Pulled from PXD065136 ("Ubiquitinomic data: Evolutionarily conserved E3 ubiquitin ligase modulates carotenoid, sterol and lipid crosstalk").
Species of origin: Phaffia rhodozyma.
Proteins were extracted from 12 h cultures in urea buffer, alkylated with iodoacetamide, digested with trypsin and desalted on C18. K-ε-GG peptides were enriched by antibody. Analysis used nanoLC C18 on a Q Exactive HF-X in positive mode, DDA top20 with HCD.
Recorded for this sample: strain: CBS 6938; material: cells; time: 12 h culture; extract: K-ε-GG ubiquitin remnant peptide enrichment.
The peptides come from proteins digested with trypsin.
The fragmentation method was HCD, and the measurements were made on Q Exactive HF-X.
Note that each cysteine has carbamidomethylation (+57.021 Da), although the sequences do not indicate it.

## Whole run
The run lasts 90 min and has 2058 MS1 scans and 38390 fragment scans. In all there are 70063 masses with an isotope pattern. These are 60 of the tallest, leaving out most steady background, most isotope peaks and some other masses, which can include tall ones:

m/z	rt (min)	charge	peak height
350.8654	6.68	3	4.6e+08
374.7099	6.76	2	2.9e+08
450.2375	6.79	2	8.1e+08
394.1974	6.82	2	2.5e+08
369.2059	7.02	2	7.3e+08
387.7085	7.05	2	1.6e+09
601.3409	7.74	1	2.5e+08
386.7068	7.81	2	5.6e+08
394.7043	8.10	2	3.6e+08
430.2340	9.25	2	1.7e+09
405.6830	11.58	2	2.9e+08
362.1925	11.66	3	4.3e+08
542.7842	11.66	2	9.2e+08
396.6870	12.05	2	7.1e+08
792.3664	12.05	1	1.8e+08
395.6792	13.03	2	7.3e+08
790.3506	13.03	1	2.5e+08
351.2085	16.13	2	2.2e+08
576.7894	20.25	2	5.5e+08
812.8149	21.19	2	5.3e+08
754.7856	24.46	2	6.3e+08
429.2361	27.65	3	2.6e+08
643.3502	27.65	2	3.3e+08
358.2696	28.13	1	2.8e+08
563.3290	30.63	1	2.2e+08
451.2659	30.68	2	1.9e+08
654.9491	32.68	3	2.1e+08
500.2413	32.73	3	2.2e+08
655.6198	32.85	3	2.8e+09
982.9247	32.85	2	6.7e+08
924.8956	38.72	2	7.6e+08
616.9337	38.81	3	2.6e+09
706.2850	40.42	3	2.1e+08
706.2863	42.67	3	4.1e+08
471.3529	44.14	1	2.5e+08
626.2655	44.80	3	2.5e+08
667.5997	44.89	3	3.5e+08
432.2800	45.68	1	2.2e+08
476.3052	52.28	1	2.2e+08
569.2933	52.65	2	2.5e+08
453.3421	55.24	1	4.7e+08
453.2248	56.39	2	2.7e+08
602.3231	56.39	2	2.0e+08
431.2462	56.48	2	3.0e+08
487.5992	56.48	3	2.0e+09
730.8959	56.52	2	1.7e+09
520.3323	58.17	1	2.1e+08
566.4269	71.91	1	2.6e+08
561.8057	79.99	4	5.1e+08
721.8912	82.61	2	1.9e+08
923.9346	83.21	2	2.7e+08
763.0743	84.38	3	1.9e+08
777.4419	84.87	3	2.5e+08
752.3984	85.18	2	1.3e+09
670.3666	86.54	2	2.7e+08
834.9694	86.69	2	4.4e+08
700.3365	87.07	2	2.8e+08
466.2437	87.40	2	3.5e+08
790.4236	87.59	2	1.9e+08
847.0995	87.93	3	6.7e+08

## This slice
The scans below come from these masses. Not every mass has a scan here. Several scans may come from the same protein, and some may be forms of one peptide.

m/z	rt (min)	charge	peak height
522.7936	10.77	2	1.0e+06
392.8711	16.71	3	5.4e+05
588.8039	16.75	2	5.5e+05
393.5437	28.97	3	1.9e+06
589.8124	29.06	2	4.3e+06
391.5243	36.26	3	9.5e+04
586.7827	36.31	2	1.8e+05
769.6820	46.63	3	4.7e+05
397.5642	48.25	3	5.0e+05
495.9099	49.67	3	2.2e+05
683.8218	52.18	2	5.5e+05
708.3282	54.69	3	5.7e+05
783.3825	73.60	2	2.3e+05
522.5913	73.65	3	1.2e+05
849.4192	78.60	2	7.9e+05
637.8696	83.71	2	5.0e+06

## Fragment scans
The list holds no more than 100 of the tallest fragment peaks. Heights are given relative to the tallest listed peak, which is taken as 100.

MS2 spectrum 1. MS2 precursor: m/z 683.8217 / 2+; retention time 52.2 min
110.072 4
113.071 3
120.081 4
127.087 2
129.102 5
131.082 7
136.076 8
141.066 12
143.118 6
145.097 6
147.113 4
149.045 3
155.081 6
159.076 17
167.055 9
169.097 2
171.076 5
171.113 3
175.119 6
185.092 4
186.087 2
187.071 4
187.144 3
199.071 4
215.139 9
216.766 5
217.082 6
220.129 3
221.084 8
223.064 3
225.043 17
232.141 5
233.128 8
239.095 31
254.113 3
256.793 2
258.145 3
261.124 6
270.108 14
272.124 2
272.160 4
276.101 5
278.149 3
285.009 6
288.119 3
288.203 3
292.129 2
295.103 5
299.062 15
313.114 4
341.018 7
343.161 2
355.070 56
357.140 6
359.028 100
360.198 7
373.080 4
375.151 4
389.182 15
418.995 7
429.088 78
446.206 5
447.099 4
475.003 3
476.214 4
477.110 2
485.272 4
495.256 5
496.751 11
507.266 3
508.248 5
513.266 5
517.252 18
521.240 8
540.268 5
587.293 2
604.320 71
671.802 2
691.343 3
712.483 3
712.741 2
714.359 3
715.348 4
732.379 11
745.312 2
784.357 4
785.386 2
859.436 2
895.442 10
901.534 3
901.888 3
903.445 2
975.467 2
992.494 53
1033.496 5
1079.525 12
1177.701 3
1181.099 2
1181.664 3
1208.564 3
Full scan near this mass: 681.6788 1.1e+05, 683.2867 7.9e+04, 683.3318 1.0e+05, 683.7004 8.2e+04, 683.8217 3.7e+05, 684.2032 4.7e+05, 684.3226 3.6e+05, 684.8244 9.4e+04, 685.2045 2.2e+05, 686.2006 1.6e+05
Suggested sequence: GTESPYQPFGAGR
Confidence: 99%
Marked peaks:
* 175.12 = y1
* 232.14 = y2
* 360.20 = y4
* 507.27 = y5
* 604.32 = y6
* 732.38 = y7
* 895.44 = y8
* 992.49 = y9
* 496.75 = y9²⁺
* 1079.53 = y10
* 540.27 = y10²⁺
* 1208.56 = y11
* 159.08 = b2
* 288.12 = b3
* 375.15 = b4
* 587.29 = y6-NH3
* 715.35 = y7-NH3
* 975.47 = y9-NH3
* 141.07 = b2-H2O
* 270.11 = b3-H2O
* 357.14 = b4-H2O
* 745.31 = b7-H2O
* 131.08 = a2
* 186.09 = GAG internal
* 389.18 = PYQ internal
* 476.21 = SPYQ internal
* 120.08 = immonium F
* 136.08 = immonium Y

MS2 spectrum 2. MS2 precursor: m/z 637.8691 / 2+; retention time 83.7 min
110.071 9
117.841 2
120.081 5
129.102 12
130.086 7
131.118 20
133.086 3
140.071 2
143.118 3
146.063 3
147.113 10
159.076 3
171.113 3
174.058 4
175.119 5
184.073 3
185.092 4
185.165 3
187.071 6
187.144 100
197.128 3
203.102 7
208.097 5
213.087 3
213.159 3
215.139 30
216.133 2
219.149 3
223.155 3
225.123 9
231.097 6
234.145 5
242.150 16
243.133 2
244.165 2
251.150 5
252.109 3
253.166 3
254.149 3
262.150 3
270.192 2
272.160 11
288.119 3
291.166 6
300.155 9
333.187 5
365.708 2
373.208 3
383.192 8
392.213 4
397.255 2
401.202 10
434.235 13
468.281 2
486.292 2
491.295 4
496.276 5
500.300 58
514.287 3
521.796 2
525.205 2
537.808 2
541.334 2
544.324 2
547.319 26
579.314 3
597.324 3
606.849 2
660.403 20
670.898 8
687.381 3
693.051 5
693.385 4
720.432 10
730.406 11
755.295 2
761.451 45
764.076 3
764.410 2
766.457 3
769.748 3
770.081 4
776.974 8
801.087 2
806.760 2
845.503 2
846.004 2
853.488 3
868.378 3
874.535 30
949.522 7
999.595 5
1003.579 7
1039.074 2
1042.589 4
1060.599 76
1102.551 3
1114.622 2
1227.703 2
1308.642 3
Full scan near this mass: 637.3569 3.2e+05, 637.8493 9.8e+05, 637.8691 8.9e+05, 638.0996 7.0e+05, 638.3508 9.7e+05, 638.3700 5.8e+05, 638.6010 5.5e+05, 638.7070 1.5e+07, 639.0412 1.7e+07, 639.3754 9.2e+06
Suggested sequence: TLGELTILTASR
Confidence: 99%
Marked peaks:
* 175.12 = y1
* 262.15 = y2
* 333.19 = y3
* 434.24 = y4
* 547.32 = y5
* 660.40 = y6
* 761.45 = y7
* 874.54 = y8
* 1003.58 = y9
* 1060.60 = y10
* 215.14 = b2
* 272.16 = b3
* 401.20 = b4
* 514.29 = b5
* 1042.59 = y10-H2O
* 521.80 = y10-H2O²⁺
* 197.13 = b2-H2O
* 254.15 = b3-H2O
* 383.19 = b4-H2O
* 496.28 = b5-H2O
* 597.32 = b6-H2O
* 187.14 = a2
* 244.17 = a3
* 373.21 = a4
* 486.29 = a5
* 143.12 = LG-CO internal
* 159.08 = AS internal
* 171.11 = LG internal
* 187.07 = GE internal
* 225.12 = EL-H2O internal
* 243.13 = EL internal
* 300.16 = LGE internal

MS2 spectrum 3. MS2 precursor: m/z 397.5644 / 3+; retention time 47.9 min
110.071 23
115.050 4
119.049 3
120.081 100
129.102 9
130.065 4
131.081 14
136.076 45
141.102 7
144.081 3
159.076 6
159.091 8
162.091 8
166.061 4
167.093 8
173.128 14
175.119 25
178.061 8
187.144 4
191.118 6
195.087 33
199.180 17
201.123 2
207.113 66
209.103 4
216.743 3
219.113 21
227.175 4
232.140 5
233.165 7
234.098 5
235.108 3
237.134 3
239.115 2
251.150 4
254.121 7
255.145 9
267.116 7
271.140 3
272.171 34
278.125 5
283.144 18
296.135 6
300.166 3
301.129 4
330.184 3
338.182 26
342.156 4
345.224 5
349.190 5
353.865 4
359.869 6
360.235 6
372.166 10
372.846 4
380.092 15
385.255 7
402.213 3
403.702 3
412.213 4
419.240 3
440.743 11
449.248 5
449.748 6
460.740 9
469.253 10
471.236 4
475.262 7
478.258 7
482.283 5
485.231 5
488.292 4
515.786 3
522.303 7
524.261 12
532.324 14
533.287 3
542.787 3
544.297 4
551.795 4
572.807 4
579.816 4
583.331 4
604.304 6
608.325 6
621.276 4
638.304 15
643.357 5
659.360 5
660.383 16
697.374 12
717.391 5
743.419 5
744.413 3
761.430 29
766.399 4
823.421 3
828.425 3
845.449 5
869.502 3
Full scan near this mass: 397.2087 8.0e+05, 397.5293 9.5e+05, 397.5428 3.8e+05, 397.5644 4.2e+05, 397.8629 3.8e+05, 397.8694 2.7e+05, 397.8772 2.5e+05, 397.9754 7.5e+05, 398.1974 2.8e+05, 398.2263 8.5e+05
Suggested sequence: IHAPIHSIFR
Confidence: 98%
Marked peaks:
* 175.12 = y1
* 522.30 = y4
* 659.36 = y5
* 330.18 = y5²⁺
* 359.87 = y9³⁺
* 251.15 = b2
* 419.24 = b4
* 532.32 = b5
* 869.50 = b8
* 110.07 = immonium H
* 120.08 = immonium F

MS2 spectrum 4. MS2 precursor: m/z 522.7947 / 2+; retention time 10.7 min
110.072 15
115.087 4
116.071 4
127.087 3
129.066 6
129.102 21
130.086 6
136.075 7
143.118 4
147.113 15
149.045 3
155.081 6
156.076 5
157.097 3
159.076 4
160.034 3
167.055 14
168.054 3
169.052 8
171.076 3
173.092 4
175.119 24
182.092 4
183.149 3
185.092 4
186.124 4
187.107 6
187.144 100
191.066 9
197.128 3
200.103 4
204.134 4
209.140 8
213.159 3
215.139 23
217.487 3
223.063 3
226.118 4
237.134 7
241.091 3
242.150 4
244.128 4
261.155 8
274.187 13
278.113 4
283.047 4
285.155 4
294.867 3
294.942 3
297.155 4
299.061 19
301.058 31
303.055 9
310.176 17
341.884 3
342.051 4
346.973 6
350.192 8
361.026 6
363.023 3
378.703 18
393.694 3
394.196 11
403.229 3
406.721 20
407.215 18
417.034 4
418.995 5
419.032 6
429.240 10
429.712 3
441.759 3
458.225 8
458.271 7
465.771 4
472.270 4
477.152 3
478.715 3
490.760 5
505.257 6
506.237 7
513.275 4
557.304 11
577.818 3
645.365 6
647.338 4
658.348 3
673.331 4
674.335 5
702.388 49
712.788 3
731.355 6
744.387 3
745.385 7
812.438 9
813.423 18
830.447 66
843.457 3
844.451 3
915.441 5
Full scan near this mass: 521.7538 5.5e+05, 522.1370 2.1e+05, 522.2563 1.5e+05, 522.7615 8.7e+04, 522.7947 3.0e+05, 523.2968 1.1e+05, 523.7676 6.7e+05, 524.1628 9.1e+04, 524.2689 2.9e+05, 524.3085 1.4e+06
Suggested sequence: TLQGK[GG]EVR
Confidence: 99%
Marked peaks:
* 175.12 = y1
* 274.19 = y2
* 403.23 = y3
* 645.37 = y4
* 702.39 = y5
* 830.45 = y6
* 472.27 = y7²⁺
* 215.14 = b2
* 812.44 = y6-H2O
* 813.42 = y6-NH3
* 406.72 = y6-H2O²⁺
* 407.22 = y6-NH3²⁺
* 197.13 = b2-H2O
* 187.14 = a2
* 242.15 = LQ internal

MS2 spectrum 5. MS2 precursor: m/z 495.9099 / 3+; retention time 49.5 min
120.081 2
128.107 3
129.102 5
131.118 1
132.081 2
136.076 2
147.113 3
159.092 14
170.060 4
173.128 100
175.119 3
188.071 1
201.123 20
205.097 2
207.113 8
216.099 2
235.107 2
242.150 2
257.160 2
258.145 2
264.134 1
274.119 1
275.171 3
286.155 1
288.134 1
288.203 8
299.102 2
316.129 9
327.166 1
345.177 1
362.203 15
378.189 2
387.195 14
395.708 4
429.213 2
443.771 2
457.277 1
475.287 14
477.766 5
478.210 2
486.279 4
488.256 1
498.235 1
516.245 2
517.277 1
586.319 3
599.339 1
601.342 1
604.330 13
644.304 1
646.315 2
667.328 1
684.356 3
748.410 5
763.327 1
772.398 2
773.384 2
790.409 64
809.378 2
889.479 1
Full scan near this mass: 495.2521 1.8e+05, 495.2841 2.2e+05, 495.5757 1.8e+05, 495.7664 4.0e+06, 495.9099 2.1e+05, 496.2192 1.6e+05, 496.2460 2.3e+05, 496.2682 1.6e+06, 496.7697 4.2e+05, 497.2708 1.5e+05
Suggested sequence: SFAQK[GG]YENLDR via the M+1 peak
Confidence: 60%
Other possibilities: another sequence or form [40%]
Marked peaks:
* 175.12 = y1
* 517.28 = y4
* 646.32 = y5
* 809.38 = y6
* 235.11 = b2
* 288.13 = b3-H2O
* 207.11 = a2
* 120.08 = immonium F
* 136.08 = immonium Y

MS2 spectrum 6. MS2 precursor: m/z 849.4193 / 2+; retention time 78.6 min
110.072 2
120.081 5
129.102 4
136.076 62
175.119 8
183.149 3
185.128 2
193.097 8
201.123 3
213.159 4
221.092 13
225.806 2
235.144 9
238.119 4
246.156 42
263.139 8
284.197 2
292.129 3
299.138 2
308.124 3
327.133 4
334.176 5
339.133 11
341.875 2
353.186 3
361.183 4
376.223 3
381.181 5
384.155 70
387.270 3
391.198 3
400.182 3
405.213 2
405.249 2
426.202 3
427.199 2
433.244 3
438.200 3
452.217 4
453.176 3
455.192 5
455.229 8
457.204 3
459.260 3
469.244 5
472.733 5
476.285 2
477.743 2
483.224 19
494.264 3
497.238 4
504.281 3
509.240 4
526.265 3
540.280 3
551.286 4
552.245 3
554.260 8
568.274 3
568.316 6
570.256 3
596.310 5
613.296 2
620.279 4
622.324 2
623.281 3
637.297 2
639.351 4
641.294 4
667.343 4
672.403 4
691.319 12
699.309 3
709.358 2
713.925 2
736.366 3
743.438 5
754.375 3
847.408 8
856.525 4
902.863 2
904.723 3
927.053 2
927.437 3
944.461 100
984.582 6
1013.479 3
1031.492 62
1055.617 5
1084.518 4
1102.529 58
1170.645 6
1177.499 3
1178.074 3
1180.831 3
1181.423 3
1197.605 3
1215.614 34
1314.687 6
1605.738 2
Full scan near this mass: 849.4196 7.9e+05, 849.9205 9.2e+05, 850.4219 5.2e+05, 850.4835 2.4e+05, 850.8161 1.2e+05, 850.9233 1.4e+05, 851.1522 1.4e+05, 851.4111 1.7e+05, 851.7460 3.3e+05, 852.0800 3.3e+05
Suggested sequence: GYYVLASPGVAQMDAR
Confidence: 99%
Marked peaks:
* 175.12 = y1
* 246.16 = y2
* 361.18 = y3
* 620.28 = y5
* 691.32 = y6
* 847.41 = y8
* 944.46 = y9
* 472.73 = y9²⁺
* 1031.49 = y10
* 1102.53 = y11
* 1215.61 = y12
* 1314.69 = y13
* 221.09 = b2
* 384.16 = b3
* 483.22 = b4
* 596.31 = b5
* 667.34 = b6
* 754.38 = b7
* 927.44 = y9-NH3
* 1013.48 = y10-H2O
* 1084.52 = y11-H2O
* 1197.61 = y12-H2O
* 736.37 = b7-H2O
* 193.10 = a2
* 455.23 = a4
* 568.32 = a5
* 639.35 = a6
* 185.13 = LA internal
* 213.16 = VL internal
* 235.14 = YV-CO internal
* 263.14 = YV internal
* 284.20 = VLA internal
* 299.14 = YY-CO internal
* 327.13 = YY internal
* 376.22 = YVL internal
* 426.20 = YYV internal
* 136.08 = immonium Y

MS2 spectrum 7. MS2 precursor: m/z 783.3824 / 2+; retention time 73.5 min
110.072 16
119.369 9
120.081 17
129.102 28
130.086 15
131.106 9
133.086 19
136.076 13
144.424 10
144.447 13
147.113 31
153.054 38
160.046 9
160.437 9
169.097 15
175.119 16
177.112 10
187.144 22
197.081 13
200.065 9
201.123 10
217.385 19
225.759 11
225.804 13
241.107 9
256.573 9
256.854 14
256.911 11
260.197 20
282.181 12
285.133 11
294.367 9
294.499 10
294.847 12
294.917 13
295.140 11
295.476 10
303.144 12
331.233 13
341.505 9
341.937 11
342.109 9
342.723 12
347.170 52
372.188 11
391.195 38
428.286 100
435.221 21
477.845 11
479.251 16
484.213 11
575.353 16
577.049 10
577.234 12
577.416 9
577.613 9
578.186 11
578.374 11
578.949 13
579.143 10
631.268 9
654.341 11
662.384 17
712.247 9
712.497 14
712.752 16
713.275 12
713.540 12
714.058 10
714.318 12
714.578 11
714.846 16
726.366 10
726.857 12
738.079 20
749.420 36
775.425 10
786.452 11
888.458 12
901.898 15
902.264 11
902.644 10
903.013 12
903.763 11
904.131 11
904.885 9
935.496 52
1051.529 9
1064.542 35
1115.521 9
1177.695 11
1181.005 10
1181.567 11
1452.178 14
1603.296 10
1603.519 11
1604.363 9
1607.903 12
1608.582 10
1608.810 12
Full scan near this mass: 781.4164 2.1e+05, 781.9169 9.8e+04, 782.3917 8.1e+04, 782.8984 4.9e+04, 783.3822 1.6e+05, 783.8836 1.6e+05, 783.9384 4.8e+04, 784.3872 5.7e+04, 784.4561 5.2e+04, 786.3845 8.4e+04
Suggested sequence: DGSK[GG]EWSSFPALK
Confidence: 99%
Marked peaks:
* 147.11 = y1
* 260.20 = y2
* 331.23 = y3
* 428.29 = y4
* 575.35 = y5
* 662.38 = y6
* 749.42 = y7
* 935.50 = y8
* 1064.54 = y9
* 631.27 = b5
* 129.10 = y1-H2O
* 130.09 = y1-NH3
* 484.21 = b4-H2O
* 282.18 = PAL internal
* 120.08 = immonium F

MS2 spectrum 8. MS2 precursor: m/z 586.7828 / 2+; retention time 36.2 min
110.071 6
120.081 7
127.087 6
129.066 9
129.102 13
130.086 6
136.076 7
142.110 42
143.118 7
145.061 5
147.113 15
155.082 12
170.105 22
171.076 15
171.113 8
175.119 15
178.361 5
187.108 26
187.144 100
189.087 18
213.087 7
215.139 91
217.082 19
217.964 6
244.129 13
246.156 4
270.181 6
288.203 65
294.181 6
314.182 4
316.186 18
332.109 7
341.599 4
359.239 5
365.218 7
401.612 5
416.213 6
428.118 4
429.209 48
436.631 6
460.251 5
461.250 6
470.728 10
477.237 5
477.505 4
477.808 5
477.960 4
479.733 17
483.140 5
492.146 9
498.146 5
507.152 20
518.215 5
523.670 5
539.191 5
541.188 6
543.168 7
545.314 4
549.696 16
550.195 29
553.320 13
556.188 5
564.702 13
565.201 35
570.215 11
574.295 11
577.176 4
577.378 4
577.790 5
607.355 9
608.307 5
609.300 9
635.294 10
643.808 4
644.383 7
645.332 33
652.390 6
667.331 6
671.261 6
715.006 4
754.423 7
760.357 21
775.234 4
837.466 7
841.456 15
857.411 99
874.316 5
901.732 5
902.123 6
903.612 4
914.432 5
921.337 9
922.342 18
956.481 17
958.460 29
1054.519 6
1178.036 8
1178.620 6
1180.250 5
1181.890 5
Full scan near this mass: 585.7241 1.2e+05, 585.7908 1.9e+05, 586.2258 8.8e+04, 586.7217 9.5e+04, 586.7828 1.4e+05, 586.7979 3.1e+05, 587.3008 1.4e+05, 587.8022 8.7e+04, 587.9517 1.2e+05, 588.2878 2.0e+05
Suggested sequence: TDDSFK[GG]AFK
Confidence: 90%
Marked peaks:
* 147.11 = y1
* 294.18 = y2
* 365.22 = y3
* 607.36 = y4
* 754.42 = y5
* 841.46 = y6
* 956.48 = y7
* 217.08 = b2
* 332.11 = b3
* 129.10 = y1-H2O
* 130.09 = y1-NH3
* 189.09 = a2
* 120.08 = immonium F
Another precursor seems to contribute: TLTPDANGDLR (2+), giving y1 175.12, b2 215.14, y2 288.20, b3 316.19, y4 460.25, y5 574.30, y6 645.33, y7 760.36, y8 857.41, y9 958.46

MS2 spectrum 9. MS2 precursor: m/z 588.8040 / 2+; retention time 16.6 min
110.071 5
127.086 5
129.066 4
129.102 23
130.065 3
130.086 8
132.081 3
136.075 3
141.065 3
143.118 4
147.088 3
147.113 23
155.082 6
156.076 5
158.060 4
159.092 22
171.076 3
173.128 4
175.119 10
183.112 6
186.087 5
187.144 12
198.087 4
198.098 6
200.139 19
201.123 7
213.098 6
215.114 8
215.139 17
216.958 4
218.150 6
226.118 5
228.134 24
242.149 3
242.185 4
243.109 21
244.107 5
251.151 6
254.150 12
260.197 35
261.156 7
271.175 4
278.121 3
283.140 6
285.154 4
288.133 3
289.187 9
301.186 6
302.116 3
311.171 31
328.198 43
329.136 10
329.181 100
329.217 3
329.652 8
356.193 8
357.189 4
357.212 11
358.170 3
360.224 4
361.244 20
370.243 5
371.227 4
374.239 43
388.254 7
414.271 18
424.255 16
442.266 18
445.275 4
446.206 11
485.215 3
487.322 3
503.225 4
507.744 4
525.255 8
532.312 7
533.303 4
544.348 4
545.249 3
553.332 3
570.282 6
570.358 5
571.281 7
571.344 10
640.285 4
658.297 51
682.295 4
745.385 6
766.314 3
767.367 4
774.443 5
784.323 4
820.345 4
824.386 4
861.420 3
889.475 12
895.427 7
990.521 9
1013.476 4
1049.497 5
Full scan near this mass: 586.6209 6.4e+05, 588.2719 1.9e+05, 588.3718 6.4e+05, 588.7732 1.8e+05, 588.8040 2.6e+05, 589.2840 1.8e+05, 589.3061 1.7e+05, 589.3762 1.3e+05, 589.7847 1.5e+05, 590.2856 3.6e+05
Suggested sequence: WTDK[GG]SGVAAK
Confidence: 90%
Marked peaks:
* 147.11 = y1
* 218.15 = y2
* 289.19 = y3
* 388.25 = y4
* 445.28 = y5
* 532.31 = y6
* 774.44 = y7
* 889.48 = y8
* 990.52 = y9
* 288.13 = b2
* 129.10 = y1-H2O
* 130.09 = y1-NH3
* 200.14 = y2-H2O
* 201.12 = y2-NH3
* 271.18 = y3-H2O
* 370.24 = y4-H2O
* 371.23 = y4-NH3
* 1013.48 = b9-NH3
* 159.09 = immonium W

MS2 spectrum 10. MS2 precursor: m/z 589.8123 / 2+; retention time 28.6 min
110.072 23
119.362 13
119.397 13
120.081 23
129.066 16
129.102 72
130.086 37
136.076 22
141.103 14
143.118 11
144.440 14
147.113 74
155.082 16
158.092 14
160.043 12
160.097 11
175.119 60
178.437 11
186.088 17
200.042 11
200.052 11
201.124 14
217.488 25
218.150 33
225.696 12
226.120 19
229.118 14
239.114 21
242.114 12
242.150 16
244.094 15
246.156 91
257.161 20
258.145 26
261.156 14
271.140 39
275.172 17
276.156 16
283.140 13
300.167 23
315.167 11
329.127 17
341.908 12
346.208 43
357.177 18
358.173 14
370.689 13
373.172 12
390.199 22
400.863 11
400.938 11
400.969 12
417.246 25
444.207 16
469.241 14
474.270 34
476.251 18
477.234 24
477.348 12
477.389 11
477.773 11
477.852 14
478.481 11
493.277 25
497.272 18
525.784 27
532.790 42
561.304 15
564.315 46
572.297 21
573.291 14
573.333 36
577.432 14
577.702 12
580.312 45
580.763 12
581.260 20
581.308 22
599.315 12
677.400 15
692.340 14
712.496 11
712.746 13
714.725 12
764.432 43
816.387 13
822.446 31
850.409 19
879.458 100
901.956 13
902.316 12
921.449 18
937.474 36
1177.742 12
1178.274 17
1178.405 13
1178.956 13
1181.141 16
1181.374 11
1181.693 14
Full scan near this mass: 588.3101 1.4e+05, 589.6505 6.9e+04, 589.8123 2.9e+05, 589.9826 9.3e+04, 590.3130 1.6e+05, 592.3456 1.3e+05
Suggested sequence: AGLDK[GG]SFAQK
Confidence: 99%
Marked peaks:
* 147.11 = y1
* 275.17 = y2
* 346.21 = y3
* 493.28 = y4
* 580.31 = y5
* 822.45 = y6
* 937.47 = y7
* 469.24 = y7²⁺
* 525.78 = y8²⁺
* 129.07 = b2
* 242.15 = b3
* 357.18 = b4
* 599.32 = b5
* 129.10 = y1-H2O
* 130.09 = y1-NH3
* 257.16 = y2-H2O
* 258.15 = y2-NH3
* 476.25 = y4-NH3
* 816.39 = b7-NH3
* 120.08 = immonium F

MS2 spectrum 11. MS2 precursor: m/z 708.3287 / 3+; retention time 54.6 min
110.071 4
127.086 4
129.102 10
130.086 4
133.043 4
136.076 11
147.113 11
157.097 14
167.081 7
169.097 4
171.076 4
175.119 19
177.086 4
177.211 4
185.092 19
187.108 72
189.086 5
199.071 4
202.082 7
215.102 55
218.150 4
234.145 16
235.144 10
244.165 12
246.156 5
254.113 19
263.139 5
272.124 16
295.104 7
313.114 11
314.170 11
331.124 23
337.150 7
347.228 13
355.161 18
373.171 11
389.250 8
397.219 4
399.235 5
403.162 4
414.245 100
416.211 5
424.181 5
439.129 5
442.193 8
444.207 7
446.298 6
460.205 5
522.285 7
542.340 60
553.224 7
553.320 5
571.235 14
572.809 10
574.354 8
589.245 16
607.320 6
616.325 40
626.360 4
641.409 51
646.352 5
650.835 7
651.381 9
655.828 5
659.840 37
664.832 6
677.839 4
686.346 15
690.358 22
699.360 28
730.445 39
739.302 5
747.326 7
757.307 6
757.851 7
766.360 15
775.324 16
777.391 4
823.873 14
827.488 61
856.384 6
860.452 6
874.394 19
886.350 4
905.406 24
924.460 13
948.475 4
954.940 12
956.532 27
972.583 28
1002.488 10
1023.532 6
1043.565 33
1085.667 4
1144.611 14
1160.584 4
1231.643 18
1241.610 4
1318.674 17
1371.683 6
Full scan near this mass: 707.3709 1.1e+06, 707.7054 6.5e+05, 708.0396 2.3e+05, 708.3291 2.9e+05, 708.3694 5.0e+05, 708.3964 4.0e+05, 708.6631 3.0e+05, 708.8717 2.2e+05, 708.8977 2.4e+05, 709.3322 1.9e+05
Suggested sequence: DVVYDCPNHVFMEQK[GG]K
Confidence: 99%
Marked peaks:
* 147.11 = y1
* 389.25 = y2
* 646.35 = y4
* 777.39 = y5
* 924.46 = y6
* 1023.53 = y7
* 1160.58 = y8
* 1371.68 = y10
* 686.35 = y10²⁺
* 766.36 = y11²⁺
* 823.87 = y12²⁺
* 905.41 = y13²⁺
* 954.94 = y14²⁺
* 215.10 = b2
* 314.17 = b3
* 129.10 = y1-H2O
* 130.09 = y1-NH3
* 757.85 = y11-NH3²⁺
* 187.11 = a2
* 439.13 = YDC internal
* 110.07 = immonium H
* 133.04 = immonium C(cam)
* 136.08 = immonium Y

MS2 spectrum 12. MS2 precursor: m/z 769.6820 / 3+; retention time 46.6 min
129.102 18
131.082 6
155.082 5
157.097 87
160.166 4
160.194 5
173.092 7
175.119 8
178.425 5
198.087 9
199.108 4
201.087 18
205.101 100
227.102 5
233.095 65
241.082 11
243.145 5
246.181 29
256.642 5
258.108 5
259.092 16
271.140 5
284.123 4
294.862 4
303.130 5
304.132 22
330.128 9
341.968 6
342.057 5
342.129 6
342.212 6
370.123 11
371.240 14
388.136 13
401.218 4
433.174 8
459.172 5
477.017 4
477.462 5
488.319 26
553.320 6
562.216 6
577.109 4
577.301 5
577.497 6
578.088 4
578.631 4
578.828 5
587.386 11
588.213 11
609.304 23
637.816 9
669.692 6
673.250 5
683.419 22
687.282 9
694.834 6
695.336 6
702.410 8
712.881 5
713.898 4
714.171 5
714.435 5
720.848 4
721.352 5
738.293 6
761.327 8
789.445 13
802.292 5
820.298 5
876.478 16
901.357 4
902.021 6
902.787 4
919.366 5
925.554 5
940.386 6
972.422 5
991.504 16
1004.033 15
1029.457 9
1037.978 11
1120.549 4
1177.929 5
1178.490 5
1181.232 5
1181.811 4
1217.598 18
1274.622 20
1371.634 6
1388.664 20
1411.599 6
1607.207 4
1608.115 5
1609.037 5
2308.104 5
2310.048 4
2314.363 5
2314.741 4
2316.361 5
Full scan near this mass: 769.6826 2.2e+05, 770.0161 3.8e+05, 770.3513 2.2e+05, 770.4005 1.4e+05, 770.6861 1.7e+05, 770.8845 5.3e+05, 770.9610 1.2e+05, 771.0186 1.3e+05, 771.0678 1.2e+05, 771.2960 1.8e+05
Suggested sequence: TMAEEEEVNGPEDSSDVK[GG]KV
Confidence: 90%
Other possibilities: TMAEEEEVNGPEDSSDVKK[GG]V [10%]
The fragments leave the site open.
Marked peaks under the best match:
* 246.18 = y2
* 488.32 = y3
* 587.39 = y4
* 702.41 = y5
* 789.45 = y6
* 876.48 = y7
* 991.50 = y8
* 1120.55 = y9
* 1217.60 = y10
* 609.30 = y10²⁺
* 1274.62 = y11
* 637.82 = y11²⁺
* 1388.66 = y12
* 694.83 = y12²⁺
* 1037.98 = y18²⁺
* 233.10 = b2
* 304.13 = b3
* 433.17 = b4
* 562.22 = b5
* 820.30 = b7
* 919.37 = b8
* 1371.63 = y12-NH3
* 1029.46 = y18-NH3²⁺
* 673.25 = b6-H2O
* 802.29 = b7-H2O
* 901.36 = b8-H2O
* 205.10 = a2
* 155.08 = GP internal
* 173.09 = AE-CO internal
* 199.11 = PE-CO internal
* 201.09 = AE internal
* 227.10 = PE internal
* 241.08 = EE-H2O internal
* 259.09 = EE internal
* 271.14 = VNG internal
* 284.12 = GPE internal
* 330.13 = AEE internal
* 342.13 = PED internal
* 342.21 = VK[GG] internal
* 370.12 = EEE-H2O internal
* 371.24 = K[GG]K internal
* 388.14 = EEE internal
* 459.17 = AEEE internal
* 695.34 = y12²⁺ isotope

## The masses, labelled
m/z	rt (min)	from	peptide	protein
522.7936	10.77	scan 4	TLQGK[GG]EVR	CYP51
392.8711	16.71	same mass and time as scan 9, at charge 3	WTDK[GG]SGVAAK	CYP51
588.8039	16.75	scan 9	WTDK[GG]SGVAAK	CYP51
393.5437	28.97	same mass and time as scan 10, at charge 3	AGLDK[GG]SFAQK	CYP51
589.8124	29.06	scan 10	AGLDK[GG]SFAQK	CYP51
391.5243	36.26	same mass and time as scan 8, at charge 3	TDDSFK[GG]AFK	CYP51
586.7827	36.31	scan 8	TDDSFK[GG]AFK	CYP51
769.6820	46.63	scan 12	TMAEEEEVNGPEDSSDVK[GG]KV (site uncertain)	Amino acid transporter (A0A0F7SL00)
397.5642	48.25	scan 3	IHAPIHSIFR	CYP51
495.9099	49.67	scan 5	SFAQK[GG]YENLDR via the M+1 peak (uncertain)	CYP51, if the peptide is right
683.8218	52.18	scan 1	GTESPYQPFGAGR	CYP51
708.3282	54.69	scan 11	DVVYDCPNHVFMEQK[GG]K	CYP51
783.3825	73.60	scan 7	DGSK[GG]EWSSFPALK	CYP51
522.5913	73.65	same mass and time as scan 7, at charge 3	DGSK[GG]EWSSFPALK	CYP51
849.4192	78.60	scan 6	GYYVLASPGVAQMDAR	CYP51
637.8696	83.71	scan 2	TLGELTILTASR	CYP51

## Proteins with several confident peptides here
- Scans 1, 2, 3, 4, 6, 7, 8, 9, 10 and 11: 10 peptides of Cyp51F1 (CYP51, A0A0F6RA04, Phaffia rhodozyma). These scans cover residues 137-152, 180-231, 381-390, 416-431, 444-453 and 476-488 of its 550 residues. Scan 5 may belong here too.